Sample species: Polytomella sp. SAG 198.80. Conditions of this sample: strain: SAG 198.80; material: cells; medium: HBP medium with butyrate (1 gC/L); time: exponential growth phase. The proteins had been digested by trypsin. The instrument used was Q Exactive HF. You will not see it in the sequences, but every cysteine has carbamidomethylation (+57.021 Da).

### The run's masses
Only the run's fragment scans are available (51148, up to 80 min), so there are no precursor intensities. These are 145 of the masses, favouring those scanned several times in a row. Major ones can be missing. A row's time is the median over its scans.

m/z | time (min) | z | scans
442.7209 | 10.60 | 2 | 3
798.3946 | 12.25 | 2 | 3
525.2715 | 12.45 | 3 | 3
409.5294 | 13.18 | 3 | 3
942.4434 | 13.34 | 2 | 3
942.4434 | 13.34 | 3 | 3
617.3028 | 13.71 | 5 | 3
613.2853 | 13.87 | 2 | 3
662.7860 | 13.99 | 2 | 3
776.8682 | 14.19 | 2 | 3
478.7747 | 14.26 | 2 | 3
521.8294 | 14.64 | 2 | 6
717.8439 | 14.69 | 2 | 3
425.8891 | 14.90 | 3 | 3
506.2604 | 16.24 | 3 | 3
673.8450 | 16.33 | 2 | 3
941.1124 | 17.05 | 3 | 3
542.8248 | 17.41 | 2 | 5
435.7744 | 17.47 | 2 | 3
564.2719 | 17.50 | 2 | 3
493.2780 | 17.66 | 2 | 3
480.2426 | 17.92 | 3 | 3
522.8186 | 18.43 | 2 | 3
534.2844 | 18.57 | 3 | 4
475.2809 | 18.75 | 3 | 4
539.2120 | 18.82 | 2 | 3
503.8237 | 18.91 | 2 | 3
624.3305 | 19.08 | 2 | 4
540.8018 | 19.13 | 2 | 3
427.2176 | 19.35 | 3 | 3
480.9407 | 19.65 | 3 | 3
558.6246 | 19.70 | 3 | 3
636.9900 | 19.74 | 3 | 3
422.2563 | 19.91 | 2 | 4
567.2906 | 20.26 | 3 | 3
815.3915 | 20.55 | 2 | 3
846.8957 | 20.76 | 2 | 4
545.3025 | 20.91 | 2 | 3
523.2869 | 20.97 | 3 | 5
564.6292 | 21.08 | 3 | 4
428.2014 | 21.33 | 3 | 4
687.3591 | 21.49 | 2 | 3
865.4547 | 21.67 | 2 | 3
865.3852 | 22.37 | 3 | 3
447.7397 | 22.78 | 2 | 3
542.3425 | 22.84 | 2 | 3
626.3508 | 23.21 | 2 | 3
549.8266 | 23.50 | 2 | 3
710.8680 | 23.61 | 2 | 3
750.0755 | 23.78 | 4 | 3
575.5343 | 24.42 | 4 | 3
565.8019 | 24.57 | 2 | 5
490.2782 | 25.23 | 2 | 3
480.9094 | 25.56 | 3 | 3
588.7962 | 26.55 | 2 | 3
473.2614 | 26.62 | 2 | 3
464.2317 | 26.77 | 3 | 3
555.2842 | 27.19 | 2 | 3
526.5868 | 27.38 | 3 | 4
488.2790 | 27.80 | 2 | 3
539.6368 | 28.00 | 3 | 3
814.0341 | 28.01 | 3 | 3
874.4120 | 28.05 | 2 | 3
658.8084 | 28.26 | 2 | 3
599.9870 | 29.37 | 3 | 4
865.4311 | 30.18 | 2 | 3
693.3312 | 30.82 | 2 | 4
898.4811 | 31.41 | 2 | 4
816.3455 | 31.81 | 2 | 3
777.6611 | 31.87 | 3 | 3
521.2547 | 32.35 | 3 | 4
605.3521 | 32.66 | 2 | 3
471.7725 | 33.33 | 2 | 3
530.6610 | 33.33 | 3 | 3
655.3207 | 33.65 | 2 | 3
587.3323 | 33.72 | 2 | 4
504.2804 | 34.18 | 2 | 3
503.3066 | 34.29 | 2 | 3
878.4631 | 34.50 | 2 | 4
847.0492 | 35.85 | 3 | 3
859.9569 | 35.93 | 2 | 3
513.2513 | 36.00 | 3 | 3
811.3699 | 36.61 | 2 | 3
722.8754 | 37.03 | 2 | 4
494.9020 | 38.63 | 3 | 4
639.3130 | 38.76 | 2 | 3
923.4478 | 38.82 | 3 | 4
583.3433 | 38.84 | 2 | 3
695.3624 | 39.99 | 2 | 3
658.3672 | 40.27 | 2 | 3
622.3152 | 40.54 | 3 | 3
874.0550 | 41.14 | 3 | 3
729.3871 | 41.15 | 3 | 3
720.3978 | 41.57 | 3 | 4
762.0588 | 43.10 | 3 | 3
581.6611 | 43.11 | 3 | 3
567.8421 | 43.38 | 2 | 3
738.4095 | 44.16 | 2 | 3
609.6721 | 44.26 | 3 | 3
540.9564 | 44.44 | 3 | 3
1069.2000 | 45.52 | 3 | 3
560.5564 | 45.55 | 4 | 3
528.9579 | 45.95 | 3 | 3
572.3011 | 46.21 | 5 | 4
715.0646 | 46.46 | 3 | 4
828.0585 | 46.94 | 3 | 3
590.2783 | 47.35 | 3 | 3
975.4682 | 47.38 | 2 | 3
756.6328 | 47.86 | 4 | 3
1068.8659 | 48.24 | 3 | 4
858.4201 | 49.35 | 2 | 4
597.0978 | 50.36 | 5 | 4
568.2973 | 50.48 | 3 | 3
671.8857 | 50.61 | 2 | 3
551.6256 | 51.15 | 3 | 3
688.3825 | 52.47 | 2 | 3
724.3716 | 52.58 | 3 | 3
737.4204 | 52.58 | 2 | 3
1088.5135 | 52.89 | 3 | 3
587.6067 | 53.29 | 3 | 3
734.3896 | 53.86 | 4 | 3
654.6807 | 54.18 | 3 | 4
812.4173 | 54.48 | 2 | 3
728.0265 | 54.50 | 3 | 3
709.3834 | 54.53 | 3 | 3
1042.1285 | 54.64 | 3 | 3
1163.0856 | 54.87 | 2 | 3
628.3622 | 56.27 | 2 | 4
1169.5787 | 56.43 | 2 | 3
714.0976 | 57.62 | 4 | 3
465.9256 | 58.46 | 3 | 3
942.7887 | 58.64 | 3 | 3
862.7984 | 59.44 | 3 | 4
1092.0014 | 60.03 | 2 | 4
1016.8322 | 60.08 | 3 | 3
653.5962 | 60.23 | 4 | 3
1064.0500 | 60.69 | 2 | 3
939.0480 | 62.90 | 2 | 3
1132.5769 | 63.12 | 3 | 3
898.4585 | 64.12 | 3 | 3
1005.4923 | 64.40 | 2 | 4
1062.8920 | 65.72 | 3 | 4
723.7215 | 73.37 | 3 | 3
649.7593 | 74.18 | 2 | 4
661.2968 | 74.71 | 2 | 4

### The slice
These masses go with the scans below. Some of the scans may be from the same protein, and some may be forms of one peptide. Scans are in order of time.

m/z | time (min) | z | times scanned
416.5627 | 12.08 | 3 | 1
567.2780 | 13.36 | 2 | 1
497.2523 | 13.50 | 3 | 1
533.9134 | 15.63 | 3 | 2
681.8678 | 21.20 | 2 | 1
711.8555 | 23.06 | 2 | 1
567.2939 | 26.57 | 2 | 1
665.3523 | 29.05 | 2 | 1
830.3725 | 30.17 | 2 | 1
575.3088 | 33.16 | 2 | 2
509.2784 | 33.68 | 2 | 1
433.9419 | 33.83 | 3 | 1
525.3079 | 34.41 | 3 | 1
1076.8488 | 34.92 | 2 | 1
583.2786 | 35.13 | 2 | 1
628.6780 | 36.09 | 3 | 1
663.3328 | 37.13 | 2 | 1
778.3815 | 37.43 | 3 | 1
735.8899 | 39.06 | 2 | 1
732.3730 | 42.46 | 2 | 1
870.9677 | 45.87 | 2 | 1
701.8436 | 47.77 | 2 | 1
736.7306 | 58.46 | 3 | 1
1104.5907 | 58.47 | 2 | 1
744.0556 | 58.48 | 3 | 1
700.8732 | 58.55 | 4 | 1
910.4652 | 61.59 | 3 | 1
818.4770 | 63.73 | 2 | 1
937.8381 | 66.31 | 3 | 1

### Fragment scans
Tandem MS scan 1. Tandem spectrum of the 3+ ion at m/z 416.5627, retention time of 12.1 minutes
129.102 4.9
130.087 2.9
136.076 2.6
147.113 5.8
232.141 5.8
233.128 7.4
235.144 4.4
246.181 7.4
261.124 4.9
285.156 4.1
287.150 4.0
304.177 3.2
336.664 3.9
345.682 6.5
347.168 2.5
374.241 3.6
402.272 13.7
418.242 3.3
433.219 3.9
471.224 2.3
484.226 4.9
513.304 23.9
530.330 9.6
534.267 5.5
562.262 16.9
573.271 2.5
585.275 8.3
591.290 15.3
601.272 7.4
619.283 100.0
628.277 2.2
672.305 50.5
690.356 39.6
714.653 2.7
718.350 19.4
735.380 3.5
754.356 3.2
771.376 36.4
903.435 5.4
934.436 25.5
Fragment annotation:
ion	m/z
y1 +K	147.113
y2 +V	246.181
y4 +GV	402.272
y5 +Q	530.330
b2 +FR	304.177
b3 +E	433.219
b4 +E	562.262
b5 +G	619.283
b6 +V	718.350
b8 +QG	903.435
y1-H2O	129.102
y1-NH3	130.087
y5-NH3	513.304
b2-NH3	287.150
b5-H2O	601.272
a4	534.267
a5	591.290
a6	690.356
int(GVQ)	285.156
Proposed peptide: FREEGVQGVVK (confidence 0.99)
Source protein: isoleucine--tRNA ligase (PPAR00522_LOCUS6755, A0A7S0YDE2, Polytomella parva)

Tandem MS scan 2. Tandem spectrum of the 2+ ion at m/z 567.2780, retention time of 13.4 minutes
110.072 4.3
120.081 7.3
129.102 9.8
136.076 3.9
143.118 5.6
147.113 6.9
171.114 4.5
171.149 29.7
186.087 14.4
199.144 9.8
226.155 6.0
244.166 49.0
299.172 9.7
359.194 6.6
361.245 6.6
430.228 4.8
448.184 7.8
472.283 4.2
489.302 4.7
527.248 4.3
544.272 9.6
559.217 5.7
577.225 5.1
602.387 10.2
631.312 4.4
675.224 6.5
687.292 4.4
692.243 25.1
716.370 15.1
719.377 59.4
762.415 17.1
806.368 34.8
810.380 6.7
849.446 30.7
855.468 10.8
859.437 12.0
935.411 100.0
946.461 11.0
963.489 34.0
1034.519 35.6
Fragment annotation:
ion	m/z
y1 +K	147.113
y2 +P	244.166
y3 +D	359.194
y4 +A	430.228
y5 +N	544.272
y7 +DF	806.368
y8 +E	935.411
b2 +VV	199.144
y1-H2O	129.102
y2-H2O	226.155
y5-NH3	527.248
b6-NH3	687.292
a2	171.149
int(NA)	186.087
int(DFNA)	448.184
immonium F	120.081
Proposed peptide: VVEDFNADPK (confidence 0.99)
Source protein: Tetrahydrofolate dehydrogenase/cyclohydrolase (A6XGU7, Polytomella parva)

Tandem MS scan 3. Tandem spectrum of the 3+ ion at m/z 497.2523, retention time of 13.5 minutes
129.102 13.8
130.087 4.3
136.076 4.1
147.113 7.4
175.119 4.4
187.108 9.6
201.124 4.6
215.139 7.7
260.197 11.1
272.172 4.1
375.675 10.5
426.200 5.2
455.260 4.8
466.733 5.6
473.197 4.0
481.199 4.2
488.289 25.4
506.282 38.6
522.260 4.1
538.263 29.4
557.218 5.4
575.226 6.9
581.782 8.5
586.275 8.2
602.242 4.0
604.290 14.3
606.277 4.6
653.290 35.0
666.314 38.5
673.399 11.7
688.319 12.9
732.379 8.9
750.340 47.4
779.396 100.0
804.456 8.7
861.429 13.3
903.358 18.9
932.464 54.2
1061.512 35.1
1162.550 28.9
Fragment annotation:
ion	m/z
y1 +K	147.113
y2 +L	260.197
y5 +NDD	604.290
y6 +K	732.379
y7 +E	861.429
y8 +A	932.464
y8++	466.733
y9 +E	1061.512
y10 +T	1162.550
y10++	581.782
y1-H2O	129.102
y1-NH3	130.087
y5-H2O	586.275
y9-H2O++	522.260
a2	201.124
int(KNDD)	473.197
Proposed peptide: IDVTEAEKNDDLK (confidence 0.99)
Source protein: Aldehyde dehydrogenase domain-containing protein (PPAR00522_LOCUS9116, A0A7S0UZ41, Polytomella parva)

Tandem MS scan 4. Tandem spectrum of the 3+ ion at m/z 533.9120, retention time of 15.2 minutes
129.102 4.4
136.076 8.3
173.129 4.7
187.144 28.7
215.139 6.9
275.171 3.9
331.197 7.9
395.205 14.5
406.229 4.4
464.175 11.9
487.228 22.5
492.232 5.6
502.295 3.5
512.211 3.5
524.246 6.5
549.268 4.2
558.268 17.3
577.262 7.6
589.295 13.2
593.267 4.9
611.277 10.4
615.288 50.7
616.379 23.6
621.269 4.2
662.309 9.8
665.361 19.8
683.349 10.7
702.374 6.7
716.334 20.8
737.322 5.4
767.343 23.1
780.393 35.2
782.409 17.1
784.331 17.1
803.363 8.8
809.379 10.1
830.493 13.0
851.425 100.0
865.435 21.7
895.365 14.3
Fragment annotation:
ion	m/z
y3 +YGR	395.205
y4 +Y	558.268
y5 +G	615.288
y6 +T	716.334
y7 +S	803.363
b5	524.246
b6 +S	611.277
b6-H2O	593.267
immonium Y	136.076
Proposed peptide: VSEHASWSTGYYGR (confidence 0.99)
Source protein: Aldehyde dehydrogenase domain-containing protein (PPAR00522_LOCUS9116, A0A7S0UZ41, Polytomella parva)

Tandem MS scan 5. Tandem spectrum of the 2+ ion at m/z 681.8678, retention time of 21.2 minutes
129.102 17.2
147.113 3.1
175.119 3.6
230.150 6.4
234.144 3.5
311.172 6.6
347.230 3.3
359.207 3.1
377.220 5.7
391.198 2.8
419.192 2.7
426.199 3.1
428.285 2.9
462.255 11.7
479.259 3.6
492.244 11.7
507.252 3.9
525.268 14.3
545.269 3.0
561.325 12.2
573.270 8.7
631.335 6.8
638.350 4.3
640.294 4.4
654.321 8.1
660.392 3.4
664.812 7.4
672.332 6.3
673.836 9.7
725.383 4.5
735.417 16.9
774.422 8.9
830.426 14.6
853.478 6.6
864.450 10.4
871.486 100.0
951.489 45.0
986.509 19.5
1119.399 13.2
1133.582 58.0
Fragment annotation:
ion	m/z
y1 +K	147.113
y2 +S	234.144
y3 +L	347.230
y4 +D	462.255
y5 +V	561.325
y6 +V	660.392
y7 +N	774.422
y8 +P	871.486
y9 +D	986.509
y10 +F	1133.582
y11++ +K	631.335
b2 +TK	230.150
b3 +F	377.220
b4 +D	492.244
y1-H2O	129.102
y8-H2O	853.478
b3-H2O	359.207
int(PNV)	311.172
int(KFD)	391.198
int(DPNV)	426.199
int(PNVVD)	525.268
int(PNVVDL)	638.350
Proposed peptide: TKFDPNVVDLSK (confidence 0.99)
Source protein: isoleucine--tRNA ligase (PPAR00522_LOCUS6755, A0A7S0YDE2, Polytomella parva)

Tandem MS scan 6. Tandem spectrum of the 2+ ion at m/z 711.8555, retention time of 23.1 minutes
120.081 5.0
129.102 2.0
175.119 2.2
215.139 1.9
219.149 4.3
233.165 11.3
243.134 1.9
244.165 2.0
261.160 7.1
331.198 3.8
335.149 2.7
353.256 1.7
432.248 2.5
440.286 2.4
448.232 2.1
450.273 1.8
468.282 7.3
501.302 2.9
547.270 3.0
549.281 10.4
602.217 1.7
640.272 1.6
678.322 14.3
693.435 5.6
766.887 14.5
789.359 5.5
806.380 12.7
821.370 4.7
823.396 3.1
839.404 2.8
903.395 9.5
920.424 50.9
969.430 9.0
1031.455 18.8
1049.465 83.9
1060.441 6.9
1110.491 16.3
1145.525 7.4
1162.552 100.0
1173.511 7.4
Fragment annotation:
ion	m/z
y1 +R	175.119
y2 +C	335.149
y3 +I	448.232
y4 +T	549.281
y5 +E	678.322
y6 +Q	806.380
y7 +N	920.424
y8 +E	1049.465
y9 +I	1162.552
b2 +FI	261.160
y6-NH3	789.359
y7-NH3	903.395
y8-H2O	1031.455
y9-NH3	1145.525
a2	233.165
int(TI)	215.139
int(IE)	243.134
immonium F	120.081
Proposed peptide: FIIENQETICR (confidence 0.99)
Source protein: Aldehyde dehydrogenase domain-containing protein (PPAR00522_LOCUS9116, A0A7S0UZ41, Polytomella parva)

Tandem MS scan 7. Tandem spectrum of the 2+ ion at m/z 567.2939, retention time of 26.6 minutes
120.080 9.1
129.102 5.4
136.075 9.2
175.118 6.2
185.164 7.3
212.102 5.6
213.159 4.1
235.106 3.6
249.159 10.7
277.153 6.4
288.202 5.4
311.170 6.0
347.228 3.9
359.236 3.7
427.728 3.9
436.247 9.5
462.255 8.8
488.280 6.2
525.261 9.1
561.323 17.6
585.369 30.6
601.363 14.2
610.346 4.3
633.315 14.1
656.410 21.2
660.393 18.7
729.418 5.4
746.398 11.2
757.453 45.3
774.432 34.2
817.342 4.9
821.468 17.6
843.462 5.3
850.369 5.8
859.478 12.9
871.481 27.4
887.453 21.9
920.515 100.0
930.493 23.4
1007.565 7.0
Relative to scan 5, the neutral mass is about 229.15 Da lighter. Recurring here: that scan's y3, y4, y5, y6, y7 and y8.
Fragment annotation:
ion	m/z
y3 +LSK	347.228
y4 +D	462.255
y5 +V	561.323
y6 +V	660.393
y7 +N	774.432
y8 +P	871.481
y8++	436.247
y1-H2O	129.102
a2	235.106
int(PNV)	311.170
immonium F	120.080
Proposed peptide: FDPNVVDLSK (confidence 0.99)
Source protein: isoleucine--tRNA ligase (PPAR00522_LOCUS6755, A0A7S0YDE2, Polytomella parva)
Another precursor seems to contribute: VLYTAPTLVR [z=2] - y1 175.118, b2 213.159, y5 585.369, y6 656.410, y7 757.453, y8 920.515

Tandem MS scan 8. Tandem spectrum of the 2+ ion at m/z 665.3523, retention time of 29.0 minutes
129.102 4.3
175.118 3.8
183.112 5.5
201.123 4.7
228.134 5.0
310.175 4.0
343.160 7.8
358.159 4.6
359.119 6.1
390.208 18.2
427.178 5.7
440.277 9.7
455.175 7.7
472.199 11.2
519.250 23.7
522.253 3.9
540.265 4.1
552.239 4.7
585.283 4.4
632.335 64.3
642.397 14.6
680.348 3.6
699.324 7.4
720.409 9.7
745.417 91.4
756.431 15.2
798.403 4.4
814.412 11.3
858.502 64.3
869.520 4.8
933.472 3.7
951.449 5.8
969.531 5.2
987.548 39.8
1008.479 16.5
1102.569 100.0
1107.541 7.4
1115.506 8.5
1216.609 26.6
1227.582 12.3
Fragment annotation:
ion	m/z
y1 +R	175.118
y4 +GSA	390.208
y5 +E	519.250
y6 +L	632.335
y7 +L	745.417
y8 +L	858.502
y9 +E	987.548
y10 +D	1102.569
y11 +N	1216.609
b2 +LN	228.134
b3 +D	343.160
b4 +E	472.199
b5 +L	585.283
y9-H2O	969.531
b4-NH3	455.175
int(DEL)	358.159
int(NDE)	359.119
Proposed peptide: LNDELLLEGSAR (confidence 0.99)
Source protein: isoleucine--tRNA ligase (PPAR00522_LOCUS6755, A0A7S0YDE2, Polytomella parva)

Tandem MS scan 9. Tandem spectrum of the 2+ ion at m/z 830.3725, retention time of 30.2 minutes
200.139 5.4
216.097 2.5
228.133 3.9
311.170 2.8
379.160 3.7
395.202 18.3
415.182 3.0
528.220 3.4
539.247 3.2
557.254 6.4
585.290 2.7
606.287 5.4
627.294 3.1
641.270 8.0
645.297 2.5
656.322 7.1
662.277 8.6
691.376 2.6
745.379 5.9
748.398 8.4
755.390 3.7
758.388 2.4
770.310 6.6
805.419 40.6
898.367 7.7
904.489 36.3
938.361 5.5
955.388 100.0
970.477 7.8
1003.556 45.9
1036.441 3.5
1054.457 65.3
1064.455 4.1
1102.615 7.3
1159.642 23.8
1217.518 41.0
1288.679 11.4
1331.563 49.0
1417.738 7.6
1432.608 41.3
Fragment annotation:
ion	m/z
y3 +GYR	395.202
y5 +MD	641.270
y6 +E	770.310
y7 +Q	898.367
y8 +G	955.388
y9 +V	1054.457
y10 +Y	1217.518
y11 +N	1331.563
y12 +T	1432.608
b2 +NL	228.133
b5 +TNY	606.287
y8-NH3	938.361
y9-H2O	1036.441
b3-H2O	311.170
a2	200.139
int(TN)	216.097
int(TNY)	379.160
Proposed peptide: NLTNYVGQEMDGYR (confidence 0.99)
Source protein: isoleucine--tRNA ligase (PPAR00522_LOCUS6755, A0A7S0YDE2, Polytomella parva)
Another precursor seems to contribute: AAVEEGVVVGGGCTLLK [z=2] - b6 557.254, b7 656.322, y6 691.376, y7 748.398, b8 755.390, y8 805.419, y9 904.489, y10 1003.556, y12 1159.642, y13 1288.679

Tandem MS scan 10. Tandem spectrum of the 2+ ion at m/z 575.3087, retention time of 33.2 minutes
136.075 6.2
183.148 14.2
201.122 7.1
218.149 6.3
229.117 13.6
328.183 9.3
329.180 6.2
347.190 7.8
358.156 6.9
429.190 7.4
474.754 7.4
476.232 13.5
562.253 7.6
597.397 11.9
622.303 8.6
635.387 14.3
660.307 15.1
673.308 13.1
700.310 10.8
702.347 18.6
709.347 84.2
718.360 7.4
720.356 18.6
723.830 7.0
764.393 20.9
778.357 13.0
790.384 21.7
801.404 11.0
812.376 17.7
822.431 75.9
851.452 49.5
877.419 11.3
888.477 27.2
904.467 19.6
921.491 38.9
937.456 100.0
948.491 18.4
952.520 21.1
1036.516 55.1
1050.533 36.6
Fragment annotation: nothing assigned
Proposed peptide: unknown

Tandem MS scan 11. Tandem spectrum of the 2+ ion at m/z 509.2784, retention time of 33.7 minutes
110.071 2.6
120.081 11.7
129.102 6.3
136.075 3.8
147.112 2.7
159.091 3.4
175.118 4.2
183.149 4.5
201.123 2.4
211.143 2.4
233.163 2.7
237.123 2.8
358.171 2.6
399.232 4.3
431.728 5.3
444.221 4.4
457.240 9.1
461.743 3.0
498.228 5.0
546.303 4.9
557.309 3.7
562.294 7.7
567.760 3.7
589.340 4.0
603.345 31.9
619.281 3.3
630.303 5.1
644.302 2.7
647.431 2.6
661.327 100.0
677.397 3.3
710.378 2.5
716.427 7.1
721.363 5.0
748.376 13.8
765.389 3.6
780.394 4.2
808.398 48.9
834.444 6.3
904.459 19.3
Fragment annotation:
ion	m/z
y1 +K	147.112
y4 +WQT	562.294
y5 +W	748.376
y7 +GV	904.459
y1-H2O	129.102
y7-NH3++	444.221
immonium W	159.091
Proposed peptide: IGVWWQTK (confidence 0.90)
Source protein: Uncharacterized protein (PPAR00522_LOCUS19505, A0A7S0VJA2, Polytomella parva)

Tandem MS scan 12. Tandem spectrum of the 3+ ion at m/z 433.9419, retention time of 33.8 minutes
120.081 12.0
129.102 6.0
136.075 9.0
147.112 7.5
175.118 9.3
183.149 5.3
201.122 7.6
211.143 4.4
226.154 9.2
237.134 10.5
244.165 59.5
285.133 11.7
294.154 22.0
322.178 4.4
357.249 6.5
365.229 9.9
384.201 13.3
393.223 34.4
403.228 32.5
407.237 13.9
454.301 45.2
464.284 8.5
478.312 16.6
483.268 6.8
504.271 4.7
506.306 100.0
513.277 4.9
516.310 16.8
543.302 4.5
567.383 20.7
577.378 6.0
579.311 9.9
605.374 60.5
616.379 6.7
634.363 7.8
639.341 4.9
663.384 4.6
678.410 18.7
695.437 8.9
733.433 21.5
Fragment annotation:
ion	m/z
y1 +K	147.112
y2 +P	244.165
y3 +L	357.249
y4 +P	454.301
y5 +L	567.383
y6 +Q	695.437
b2 +VH	237.134
b3 +G	294.154
b4 +V	393.223
b5 +L	506.306
b6 +V	605.374
b7 +Q	733.433
y1-H2O	129.102
y2-H2O	226.154
y6-NH3	678.410
a4	365.229
a5	478.312
a6	577.378
int(LP-CO)	183.149
int(LP)	211.143
int(HGVL)	407.237
Proposed peptide: VHGVLVQLPLPK (confidence 0.99)
Source protein: Tetrahydrofolate dehydrogenase/cyclohydrolase (A6XGU7, Polytomella parva)

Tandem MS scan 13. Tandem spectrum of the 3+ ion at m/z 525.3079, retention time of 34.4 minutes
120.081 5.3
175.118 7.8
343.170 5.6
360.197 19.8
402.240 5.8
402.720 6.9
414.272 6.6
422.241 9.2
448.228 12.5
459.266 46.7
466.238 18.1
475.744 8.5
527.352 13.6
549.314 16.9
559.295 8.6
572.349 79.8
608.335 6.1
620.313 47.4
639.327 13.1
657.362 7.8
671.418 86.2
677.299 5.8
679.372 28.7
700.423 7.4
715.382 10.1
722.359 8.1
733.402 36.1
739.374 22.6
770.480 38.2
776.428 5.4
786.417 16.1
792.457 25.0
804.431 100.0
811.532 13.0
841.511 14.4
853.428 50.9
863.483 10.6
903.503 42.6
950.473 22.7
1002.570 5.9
Fragment annotation:
ion	m/z
y1 +R	175.118
y3 +GQ	360.197
y4 +V	459.266
y5 +L	572.349
y6 +V	671.418
y7 +V	770.480
b4	466.238
b6 +PG	620.313
b7 +L	733.402
b8 +A	804.431
b8++	402.720
b9 +V	903.503
b10 +V	1002.570
y3-NH3	343.170
b4-H2O	448.228
b7-H2O	715.382
b8-H2O	786.417
Proposed peptide: HNLTPGLAVVLVGQR (confidence 0.99)
Source protein: Tetrahydrofolate dehydrogenase/cyclohydrolase (A6XGU7, Polytomella parva)

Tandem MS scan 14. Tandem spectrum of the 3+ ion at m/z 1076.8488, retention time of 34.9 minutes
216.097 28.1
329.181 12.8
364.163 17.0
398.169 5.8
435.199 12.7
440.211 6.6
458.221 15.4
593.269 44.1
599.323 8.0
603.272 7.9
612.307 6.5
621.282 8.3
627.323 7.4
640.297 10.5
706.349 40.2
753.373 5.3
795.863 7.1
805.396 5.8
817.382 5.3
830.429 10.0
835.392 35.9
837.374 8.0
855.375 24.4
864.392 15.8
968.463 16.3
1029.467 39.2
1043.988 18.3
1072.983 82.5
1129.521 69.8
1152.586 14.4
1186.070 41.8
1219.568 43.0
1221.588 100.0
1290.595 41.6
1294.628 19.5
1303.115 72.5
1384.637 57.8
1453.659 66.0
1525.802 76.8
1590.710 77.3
Fragment annotation: nothing assigned
Proposed peptide: no confident match

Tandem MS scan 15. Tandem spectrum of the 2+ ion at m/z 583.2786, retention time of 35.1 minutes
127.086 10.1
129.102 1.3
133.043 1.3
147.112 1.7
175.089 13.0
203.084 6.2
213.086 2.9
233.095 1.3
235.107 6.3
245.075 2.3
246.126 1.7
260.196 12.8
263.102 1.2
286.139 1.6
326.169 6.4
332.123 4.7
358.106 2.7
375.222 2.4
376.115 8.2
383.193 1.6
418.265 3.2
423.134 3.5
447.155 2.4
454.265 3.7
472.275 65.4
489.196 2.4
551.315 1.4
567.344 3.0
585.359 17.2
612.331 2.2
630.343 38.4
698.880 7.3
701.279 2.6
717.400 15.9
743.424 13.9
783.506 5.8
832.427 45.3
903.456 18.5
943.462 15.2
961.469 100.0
Fragment annotation:
ion	m/z
y1 +K	147.112
y4 +GLT	418.265
y6 +PD	630.343
y7 +L	743.424
y8 +C	903.456
b2 +DF	263.102
b3 +C	423.134
y1-H2O	129.102
y6-H2O	612.331
a2	235.107
immonium C(cam)	133.043
Proposed peptide: DFCLPDGLTK (confidence 0.98)
Source protein: isoleucine--tRNA ligase (PPAR00522_LOCUS6755, A0A7S0YDE2, Polytomella parva)

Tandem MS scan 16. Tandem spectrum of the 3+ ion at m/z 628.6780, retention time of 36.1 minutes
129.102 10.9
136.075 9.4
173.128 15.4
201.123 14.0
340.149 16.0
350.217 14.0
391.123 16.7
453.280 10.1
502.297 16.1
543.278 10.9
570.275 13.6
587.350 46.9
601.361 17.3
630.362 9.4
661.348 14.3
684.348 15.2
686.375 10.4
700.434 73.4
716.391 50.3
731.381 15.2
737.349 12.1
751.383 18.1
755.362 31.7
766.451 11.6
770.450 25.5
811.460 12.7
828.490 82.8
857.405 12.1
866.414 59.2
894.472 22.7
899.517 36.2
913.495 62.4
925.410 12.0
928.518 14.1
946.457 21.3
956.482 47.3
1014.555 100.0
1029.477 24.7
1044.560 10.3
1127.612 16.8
Fragment annotation:
ion	m/z
y5	502.297
y6 +V	601.361
y7 +D	716.391
b3 +GDW(diox)	391.123
b8	857.405
b9 +V	956.482
y1-H2O	129.102
y2-NH3	201.123
y8-H2O	811.460
Proposed peptide: GDW(diox)IKPGAVVIDVGINAK (confidence 0.40)
Source protein: Tetrahydrofolate dehydrogenase/cyclohydrolase (A6XGU7, Polytomella parva), if the peptide is right

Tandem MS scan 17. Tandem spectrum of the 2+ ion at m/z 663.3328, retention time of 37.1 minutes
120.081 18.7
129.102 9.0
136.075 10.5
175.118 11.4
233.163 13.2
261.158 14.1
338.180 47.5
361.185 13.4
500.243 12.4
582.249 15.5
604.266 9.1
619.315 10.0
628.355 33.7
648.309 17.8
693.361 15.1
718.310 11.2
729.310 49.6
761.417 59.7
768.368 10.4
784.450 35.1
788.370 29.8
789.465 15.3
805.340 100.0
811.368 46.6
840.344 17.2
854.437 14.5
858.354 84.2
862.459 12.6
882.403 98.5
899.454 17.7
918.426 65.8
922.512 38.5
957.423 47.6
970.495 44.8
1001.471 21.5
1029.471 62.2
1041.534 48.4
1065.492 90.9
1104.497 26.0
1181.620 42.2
Fragment annotation:
ion	m/z
y1 +R	175.118
y3 +GE	361.185
y6 +AGD	604.266
y7 +N	718.310
y8 +S	805.340
y9 +L	918.426
y10 +F	1065.492
b2 +LF	261.158
a2	233.163
immonium F	120.081
Proposed peptide: LFFLSNAGDGER (confidence 0.90)
Source protein: Uncharacterized protein (PPAR00522_LOCUS1452, A0A7S0UK76, Polytomella parva)
Another precursor seems to contribute: TGSHPPAYAFVEFEDYR [z=3] - y2 338.180, y4 582.249, b7 648.309, b8 811.368, y6 858.354, b9 882.403, y7 957.423, b10 1029.471, y8 1104.497

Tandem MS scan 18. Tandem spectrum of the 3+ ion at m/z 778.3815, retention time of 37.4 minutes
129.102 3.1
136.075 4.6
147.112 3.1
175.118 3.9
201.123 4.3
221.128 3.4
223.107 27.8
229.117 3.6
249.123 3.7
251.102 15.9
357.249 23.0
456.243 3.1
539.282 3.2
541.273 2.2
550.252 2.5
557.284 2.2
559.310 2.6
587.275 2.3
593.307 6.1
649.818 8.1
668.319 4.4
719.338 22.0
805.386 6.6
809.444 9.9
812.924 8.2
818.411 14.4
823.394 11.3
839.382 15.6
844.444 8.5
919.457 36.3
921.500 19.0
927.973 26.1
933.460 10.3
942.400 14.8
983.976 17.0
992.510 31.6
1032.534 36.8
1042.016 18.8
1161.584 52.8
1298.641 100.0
Fragment annotation:
ion	m/z
y1 +K	147.112
y3 +PL	357.249
y5 +SD	559.310
y6 +C	719.338
y7 +V	818.411
y8 +T	919.457
y9 +L	1032.534
y10 +E	1161.584
y11 +H	1298.641
y11++	649.818
y14++ +LNV	812.924
y16++ +TE	927.973
y18++ +VE	1042.016
b2 +SY	251.102
y1-H2O	129.102
y17-NH3++	983.976
a2	223.107
int(TV)	201.123
int(VE)	229.117
int(ELNV)	456.243
immonium Y	136.075
Proposed peptide: SYVETELNVHELTVCSDPLK (confidence 0.99)
Source protein: isoleucine--tRNA ligase (PPAR00522_LOCUS6755, A0A7S0YDE2, Polytomella parva)

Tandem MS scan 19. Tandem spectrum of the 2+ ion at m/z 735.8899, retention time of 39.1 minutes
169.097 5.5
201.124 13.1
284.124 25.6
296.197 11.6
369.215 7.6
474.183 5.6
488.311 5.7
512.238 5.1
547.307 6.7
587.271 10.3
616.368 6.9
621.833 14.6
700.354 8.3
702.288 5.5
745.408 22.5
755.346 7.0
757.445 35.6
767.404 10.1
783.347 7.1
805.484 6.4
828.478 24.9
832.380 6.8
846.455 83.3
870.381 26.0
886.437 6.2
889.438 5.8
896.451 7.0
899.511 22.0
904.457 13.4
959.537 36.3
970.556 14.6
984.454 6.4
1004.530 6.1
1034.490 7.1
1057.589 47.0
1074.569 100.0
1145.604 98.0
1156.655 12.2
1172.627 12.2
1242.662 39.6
Fragment annotation:
ion	m/z
y4	488.311
y5 +Q	616.368
y6 +E	745.408
y7 +T	846.455
y8 +I	959.537
y9 +D	1074.569
y10 +A	1145.604
y11 +P	1242.662
y11++	621.833
b5	512.238
a2	201.124
int(PA)	169.097
int(PAD)	284.124
int(TEQD)	474.183
Proposed peptide: DLPADITEQDLLK (confidence 0.99)
Source protein: Tetrahydrofolate dehydrogenase/cyclohydrolase (A6XGU7, Polytomella parva)

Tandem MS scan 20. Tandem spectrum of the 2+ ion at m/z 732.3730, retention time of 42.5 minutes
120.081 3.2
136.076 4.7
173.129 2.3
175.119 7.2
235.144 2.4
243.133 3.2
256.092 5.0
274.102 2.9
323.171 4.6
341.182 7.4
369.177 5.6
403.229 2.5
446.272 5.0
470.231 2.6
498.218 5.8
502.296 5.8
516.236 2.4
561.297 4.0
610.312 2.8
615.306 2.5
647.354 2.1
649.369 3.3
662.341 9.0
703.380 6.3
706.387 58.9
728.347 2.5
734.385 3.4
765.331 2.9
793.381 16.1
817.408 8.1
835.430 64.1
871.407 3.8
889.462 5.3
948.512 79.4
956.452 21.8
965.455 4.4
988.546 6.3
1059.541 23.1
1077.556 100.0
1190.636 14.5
Fragment annotation:
ion	m/z
y1 +R	175.119
y3 +ID	403.229
y4 +V	502.296
y5 +F	649.369
y6 +G	706.387
y7 +E	835.430
y8 +L	948.512
y9 +E	1077.556
y10 +I	1190.636
b3 +EGS	274.102
b5 +IE	516.236
y9-H2O	1059.541
b3-H2O	256.092
b4-H2O	369.177
b5-H2O	498.218
int(IE)	243.133
immonium F	120.081
Proposed peptide: EGSIELEGFVIDR (confidence 0.99)
Source protein: isoleucine--tRNA ligase (PPAR00522_LOCUS6755, A0A7S0YDE2, Polytomella parva)

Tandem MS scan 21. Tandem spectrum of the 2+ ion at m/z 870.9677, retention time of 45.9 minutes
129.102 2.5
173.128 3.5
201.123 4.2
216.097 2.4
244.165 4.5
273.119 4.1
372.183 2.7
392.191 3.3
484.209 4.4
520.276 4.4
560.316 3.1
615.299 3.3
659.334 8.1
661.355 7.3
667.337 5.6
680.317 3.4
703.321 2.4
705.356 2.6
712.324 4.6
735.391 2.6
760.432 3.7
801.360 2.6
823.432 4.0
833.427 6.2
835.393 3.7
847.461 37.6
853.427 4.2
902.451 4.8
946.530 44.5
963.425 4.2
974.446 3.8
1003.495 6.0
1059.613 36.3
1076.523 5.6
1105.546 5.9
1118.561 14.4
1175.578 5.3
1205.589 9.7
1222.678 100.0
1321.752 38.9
Fragment annotation:
ion	m/z
y6	560.316
y7 +T	661.355
y8 +V	760.432
y9 +S	847.461
y10 +V	946.530
y11 +L	1059.613
y12 +Y	1222.678
y13 +V	1321.752
b2 +SQ	216.097
b3 +G	273.119
int(VT-CO)	173.128
int(VT)	201.123
Proposed peptide: SQGFVYLVSVTGVTGAR (confidence 0.99)
Source protein: tryptophan synthase (A6XGU3, Polytomella parva)

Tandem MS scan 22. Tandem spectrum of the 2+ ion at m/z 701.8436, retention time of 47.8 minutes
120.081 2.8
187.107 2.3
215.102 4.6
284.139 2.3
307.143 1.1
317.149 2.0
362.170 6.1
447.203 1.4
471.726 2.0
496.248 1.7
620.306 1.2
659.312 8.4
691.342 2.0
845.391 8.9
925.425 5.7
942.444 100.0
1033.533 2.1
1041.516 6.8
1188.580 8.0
Fragment annotation:
ion	m/z
y4	496.248
y5 +Y	659.312
y6 +W	845.391
y7 +P	942.444
y7++	471.726
y8 +V	1041.516
y9 +F	1188.580
b2 +DV	215.102
b3 +F	362.170
y7-NH3	925.425
a2	187.107
int(PW)	284.139
int(PWY)	447.203
immonium F	120.081
Proposed peptide: DVFVPWYSAYR (confidence 0.99)
Source protein: isoleucine--tRNA ligase (PPAR00522_LOCUS6755, A0A7S0YDE2, Polytomella parva)

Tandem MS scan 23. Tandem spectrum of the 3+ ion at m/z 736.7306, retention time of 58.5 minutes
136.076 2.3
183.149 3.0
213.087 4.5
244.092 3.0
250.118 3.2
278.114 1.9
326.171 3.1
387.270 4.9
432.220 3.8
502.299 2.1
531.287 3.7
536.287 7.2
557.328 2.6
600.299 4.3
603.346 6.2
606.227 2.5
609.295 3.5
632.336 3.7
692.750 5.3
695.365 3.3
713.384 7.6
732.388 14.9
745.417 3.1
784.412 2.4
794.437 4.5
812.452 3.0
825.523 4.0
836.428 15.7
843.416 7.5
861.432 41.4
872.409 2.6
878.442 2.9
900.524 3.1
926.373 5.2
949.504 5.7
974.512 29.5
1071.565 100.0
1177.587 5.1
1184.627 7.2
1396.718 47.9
Fragment annotation:
ion	m/z
y3 +IVR	387.270
y4 +D	502.299
y5 +T	603.346
y6 +E	732.388
y7 +E	861.432
y8 +L	974.512
y9 +P	1071.565
y9++	536.287
y12 +PDI	1396.718
b3 +DAG	244.092
b7	600.299
b8 +L	713.384
b9 +V	812.452
y7-H2O	843.416
b8-H2O	695.365
b9-H2O	794.437
int(PD)	213.087
int(PDI)	326.171
Proposed peptide: DAGVSGLLVPDIPLEETDIVR (confidence 0.99)
Source protein: tryptophan synthase (A6XGU3, Polytomella parva)

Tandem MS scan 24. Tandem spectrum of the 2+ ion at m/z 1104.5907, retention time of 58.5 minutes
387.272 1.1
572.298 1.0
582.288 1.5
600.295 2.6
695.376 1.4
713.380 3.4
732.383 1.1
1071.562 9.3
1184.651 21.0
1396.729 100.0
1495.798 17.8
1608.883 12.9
The same neutral mass as scan 23, in a different charge state and at about the same time. Shared peaks include that scan's b7, b8, y3, y6, y9 and y12.
Fragment annotation:
ion	m/z
y3 +IVR	387.272
y6 +ETD	732.383
y9 +PLE	1071.562
y10 +I	1184.651
y12 +PD	1396.729
y13 +V	1495.798
y14 +L	1608.883
b7	600.295
b8 +L	713.380
b7-H2O	582.288
b8-H2O	695.376
Proposed peptide: DAGVSGLLVPDIPLEETDIVR (confidence 0.90)
Source protein: tryptophan synthase (A6XGU3, Polytomella parva)

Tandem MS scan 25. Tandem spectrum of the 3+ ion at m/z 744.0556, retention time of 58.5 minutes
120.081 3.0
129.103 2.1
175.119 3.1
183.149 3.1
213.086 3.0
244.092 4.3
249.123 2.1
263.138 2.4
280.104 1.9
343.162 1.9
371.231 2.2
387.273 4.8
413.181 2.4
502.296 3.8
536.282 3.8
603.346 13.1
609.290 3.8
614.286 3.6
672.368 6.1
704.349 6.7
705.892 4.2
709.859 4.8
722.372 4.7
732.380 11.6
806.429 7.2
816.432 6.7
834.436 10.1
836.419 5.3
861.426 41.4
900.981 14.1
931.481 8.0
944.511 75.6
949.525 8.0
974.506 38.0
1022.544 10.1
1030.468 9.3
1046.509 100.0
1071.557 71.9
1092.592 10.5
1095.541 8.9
Relative to scan 23, this peptide measures about 21.97 Da heavier. Recurring here: scan 23's y3, y4, y5, y6, y7, y8, y9 and y9++.
Fragment annotation:
ion	m/z
y1 +R	175.119
y3 +IV	387.273
y4 +D	502.296
y5 +T	603.346
y6 +E	732.380
y7 +E	861.426
y8 +L	974.506
y9 +P	1071.557
y9++	536.282
y12++ +PD(na)I	709.859
y16++	900.981
y17++ +S	944.511
y19++ +GV	1022.544
b3 +DAG	244.092
b4 +V	343.162
b11	1046.509
Proposed peptide: DAGVSGLLVPDIPLEETDIVR with a sodium ion in place of a proton (+21.982 Da) (unlocalised) (confidence 0.90)
Source protein: tryptophan synthase (A6XGU3, Polytomella parva)

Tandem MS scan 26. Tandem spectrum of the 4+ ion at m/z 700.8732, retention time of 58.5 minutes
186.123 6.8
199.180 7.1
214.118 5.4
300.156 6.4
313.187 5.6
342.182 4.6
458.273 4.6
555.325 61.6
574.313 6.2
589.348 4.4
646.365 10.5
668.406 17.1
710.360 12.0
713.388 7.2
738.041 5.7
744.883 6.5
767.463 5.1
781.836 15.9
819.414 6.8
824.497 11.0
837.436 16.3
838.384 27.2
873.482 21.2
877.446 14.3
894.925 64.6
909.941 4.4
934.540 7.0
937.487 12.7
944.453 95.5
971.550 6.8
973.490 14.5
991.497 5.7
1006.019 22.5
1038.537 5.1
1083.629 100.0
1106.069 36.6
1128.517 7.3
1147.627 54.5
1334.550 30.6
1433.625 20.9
Fragment annotation:
ion	m/z
y6	710.360
y8 +NL	937.487
y10 +PL	1147.627
y10++	574.313
y13++ +GFH	744.883
y17++	973.490
y6-CH4SO	646.365
y8-CH4SO	873.482
y10-CH4SO	1083.629
a2	199.180
Proposed peptide: ILDAISLEKDVDGFHPLNLGFLAM(ox)R (confidence 0.60)
Source protein: Tetrahydrofolate dehydrogenase/cyclohydrolase (A6XGU7, Polytomella parva), if the peptide is right

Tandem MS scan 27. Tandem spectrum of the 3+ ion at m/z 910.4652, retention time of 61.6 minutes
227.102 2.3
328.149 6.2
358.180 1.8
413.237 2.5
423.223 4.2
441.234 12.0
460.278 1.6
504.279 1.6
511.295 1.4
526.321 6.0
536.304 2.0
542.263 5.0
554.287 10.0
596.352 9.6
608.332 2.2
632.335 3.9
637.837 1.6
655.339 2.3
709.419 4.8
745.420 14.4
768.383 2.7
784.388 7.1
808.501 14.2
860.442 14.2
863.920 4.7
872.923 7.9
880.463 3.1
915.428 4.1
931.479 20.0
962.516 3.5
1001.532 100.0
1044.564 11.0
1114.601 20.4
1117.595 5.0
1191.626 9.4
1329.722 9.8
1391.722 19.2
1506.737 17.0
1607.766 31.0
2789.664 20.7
Fragment annotation:
ion	m/z
y4	504.279
y5 +Q	632.335
y6 +I	745.420
y7 +D	860.442
y8 +A	931.479
y9 +L	1044.564
y10 +F	1191.626
y12 +AE	1391.722
y13 +D	1506.737
y14 +T	1607.766
y15++ +H	872.923
b3 +M(ox)PL	358.180
y15-H2O++	863.920
int(LADI)	413.237
Proposed peptide: M(ox)PLSNLTIVHTDAEFLADIQSELR (confidence 0.99)
Source protein: isoleucine--tRNA ligase (PPAR00522_LOCUS6755, A0A7S0YDE2, Polytomella parva)

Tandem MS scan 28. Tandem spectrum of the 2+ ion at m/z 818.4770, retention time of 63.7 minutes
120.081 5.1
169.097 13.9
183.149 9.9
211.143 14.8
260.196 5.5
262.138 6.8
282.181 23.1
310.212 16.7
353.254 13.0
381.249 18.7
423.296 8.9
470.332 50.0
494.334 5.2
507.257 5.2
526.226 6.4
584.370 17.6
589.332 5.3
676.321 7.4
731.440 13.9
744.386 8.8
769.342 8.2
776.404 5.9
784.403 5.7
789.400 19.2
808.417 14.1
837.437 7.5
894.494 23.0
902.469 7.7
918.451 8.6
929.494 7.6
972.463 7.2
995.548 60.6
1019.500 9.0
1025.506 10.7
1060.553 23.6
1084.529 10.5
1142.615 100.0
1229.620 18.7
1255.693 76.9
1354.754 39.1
Fragment annotation:
ion	m/z
y2 +LK	260.196
y4 +PI	470.332
y5 +N	584.370
y6 +F	731.440
y7 +Y	894.494
y8 +T	995.548
y9 +F	1142.615
y10 +L	1255.693
y11 +V	1354.754
b2 +AP	169.097
b3 +I	282.181
b4 +V	381.249
b5 +L	494.334
a4	353.254
int(PI-CO)	183.149
int(PI)	211.143
int(PIV)	310.212
int(PIVL)	423.296
int(TYFN)	526.226
immonium F	120.081
Proposed peptide: APIVLFTYFNPILK (confidence 0.99)
Source protein: tryptophan synthase (A6XGU3, Polytomella parva)

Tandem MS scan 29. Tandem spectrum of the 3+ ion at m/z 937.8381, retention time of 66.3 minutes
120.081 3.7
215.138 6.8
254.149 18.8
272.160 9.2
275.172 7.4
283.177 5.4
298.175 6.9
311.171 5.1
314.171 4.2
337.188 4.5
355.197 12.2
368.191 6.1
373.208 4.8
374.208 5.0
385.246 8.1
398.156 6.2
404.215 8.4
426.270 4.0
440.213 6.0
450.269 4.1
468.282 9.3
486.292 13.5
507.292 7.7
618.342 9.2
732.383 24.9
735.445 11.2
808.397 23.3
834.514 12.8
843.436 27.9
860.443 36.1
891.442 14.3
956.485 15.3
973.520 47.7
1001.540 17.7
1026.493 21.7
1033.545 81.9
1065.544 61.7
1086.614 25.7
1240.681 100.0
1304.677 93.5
Fragment annotation:
ion	m/z
y3 +GAK	275.172
y4 +E	404.215
y6 +TL	618.342
y7 +N	732.383
y8 +Q	860.443
y9 +L	973.520
y10 +L	1086.614
y12 +AM(ox)	1304.677
y21++	1065.544
b3 +ASL	272.160
b4 +I	385.246
b5 +T	486.292
y8-NH3	843.436
y12-CH4SO	1240.681
y21-CH4SO++	1033.545
b3-H2O	254.149
b5-H2O	468.282
int(IT)	215.138
int(TPV)	298.175
int(VPGG)	311.171
int(PGGVG)	368.191
int(M(ox)LL)	374.208
int(PVPGGV)	507.292
Proposed peptide: ASLITPVPGGVGPM(ox)TIAM(ox)LLQNTLEGAK (confidence 0.90)
Source protein: Tetrahydrofolate dehydrogenase/cyclohydrolase (A6XGU7, Polytomella parva)

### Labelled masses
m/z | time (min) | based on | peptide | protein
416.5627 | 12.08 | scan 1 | FREEGVQGVVK | isoleucine--tRNA ligase (A0A7S0YDE2)
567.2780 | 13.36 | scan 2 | VVEDFNADPK | Tetrahydrofolate dehydrogenase/cyclohydrolase (A6XGU7)
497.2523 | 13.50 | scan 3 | IDVTEAEKNDDLK | Aldehyde dehydrogenase domain-containing protein (A0A7S0UZ41)
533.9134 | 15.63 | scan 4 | VSEHASWSTGYYGR | Aldehyde dehydrogenase domain-containing protein (A0A7S0UZ41)
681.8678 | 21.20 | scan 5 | TKFDPNVVDLSK | isoleucine--tRNA ligase (A0A7S0YDE2)
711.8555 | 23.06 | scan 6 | FIIENQETICR | Aldehyde dehydrogenase domain-containing protein (A0A7S0UZ41)
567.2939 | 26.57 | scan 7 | FDPNVVDLSK | isoleucine--tRNA ligase (A0A7S0YDE2)
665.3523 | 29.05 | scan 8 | LNDELLLEGSAR | isoleucine--tRNA ligase (A0A7S0YDE2)
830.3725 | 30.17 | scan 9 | NLTNYVGQEMDGYR | isoleucine--tRNA ligase (A0A7S0YDE2)
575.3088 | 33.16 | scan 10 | no label | -
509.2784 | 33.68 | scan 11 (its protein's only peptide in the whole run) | IGVWWQTK | Uncharacterized protein (A0A7S0VJA2) (rests on one peptide)
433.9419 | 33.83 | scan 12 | VHGVLVQLPLPK | Tetrahydrofolate dehydrogenase/cyclohydrolase (A6XGU7)
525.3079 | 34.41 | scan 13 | HNLTPGLAVVLVGQR | Tetrahydrofolate dehydrogenase/cyclohydrolase (A6XGU7)
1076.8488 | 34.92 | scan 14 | no label | -
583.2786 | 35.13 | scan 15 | DFCLPDGLTK | isoleucine--tRNA ligase (A0A7S0YDE2)
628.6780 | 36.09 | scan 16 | GDW(diox)IKPGAVVIDVGINAK (only a guess) | Tetrahydrofolate dehydrogenase/cyclohydrolase (A6XGU7), if the peptide is right
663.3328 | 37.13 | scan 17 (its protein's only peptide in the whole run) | LFFLSNAGDGER | Uncharacterized protein (A0A7S0UK76) (rests on one peptide)
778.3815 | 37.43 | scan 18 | SYVETELNVHELTVCSDPLK | isoleucine--tRNA ligase (A0A7S0YDE2)
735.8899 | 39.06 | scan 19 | DLPADITEQDLLK | Tetrahydrofolate dehydrogenase/cyclohydrolase (A6XGU7)
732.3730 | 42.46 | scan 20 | EGSIELEGFVIDR | isoleucine--tRNA ligase (A0A7S0YDE2)
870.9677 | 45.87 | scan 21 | SQGFVYLVSVTGVTGAR | tryptophan synthase (A6XGU3)
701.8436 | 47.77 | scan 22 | DVFVPWYSAYR | isoleucine--tRNA ligase (A0A7S0YDE2)
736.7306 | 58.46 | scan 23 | DAGVSGLLVPDIPLEETDIVR | tryptophan synthase (A6XGU3)
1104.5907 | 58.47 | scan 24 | DAGVSGLLVPDIPLEETDIVR | tryptophan synthase (A6XGU3)
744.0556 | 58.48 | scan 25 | DAGVSGLLVPDIPLEETDIVR with a sodium ion in place of a proton (+21.982 Da); the site is not settled | tryptophan synthase (A6XGU3)
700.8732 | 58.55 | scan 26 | ILDAISLEKDVDGFHPLNLGFLAM(ox)R (uncertain) | Tetrahydrofolate dehydrogenase/cyclohydrolase (A6XGU7), if the peptide is right
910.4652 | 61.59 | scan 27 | M(ox)PLSNLTIVHTDAEFLADIQSELR | isoleucine--tRNA ligase (A0A7S0YDE2)
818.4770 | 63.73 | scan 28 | APIVLFTYFNPILK | tryptophan synthase (A6XGU3)
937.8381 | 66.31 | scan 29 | ASLITPVPGGVGPM(ox)TIAM(ox)LLQNTLEGAK | Tetrahydrofolate dehydrogenase/cyclohydrolase (A6XGU7)

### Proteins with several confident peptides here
- Scans 1, 5, 7, 8, 9, 15, 18, 20, 22 and 27: 10 peptides of isoleucine--tRNA ligase (PPAR00522_LOCUS6755, A0A7S0YDE2, Polytomella parva). These scans cover residues 751-772, 787-798, 813-826, 982-1025, 1067-1079, 1087-1096 and 1115-1126 of its 1223 residues.
- Scans 2, 12, 13, 19 and 29: 5 peptides of Tetrahydrofolate dehydrogenase/cyclohydrolase (A6XGU7, Polytomella parva). These scans cover residues 53-67, 92-126 and 284-311 of its 316 residues. Scans 16 and 26 may belong here too.
- Scans 3, 4 and 6: 3 peptides of Aldehyde dehydrogenase domain-containing protein (PPAR00522_LOCUS9116, A0A7S0UZ41, Polytomella parva). These scans cover residues 51-63, 132-142 and 235-248 of its 266 residues.
- Scans 21, 23, 24, 25 and 28: 3 peptides of tryptophan synthase (A6XGU3, Polytomella parva). These scans cover residues 42-55, 67-87 and 117-133 of its 139 residues.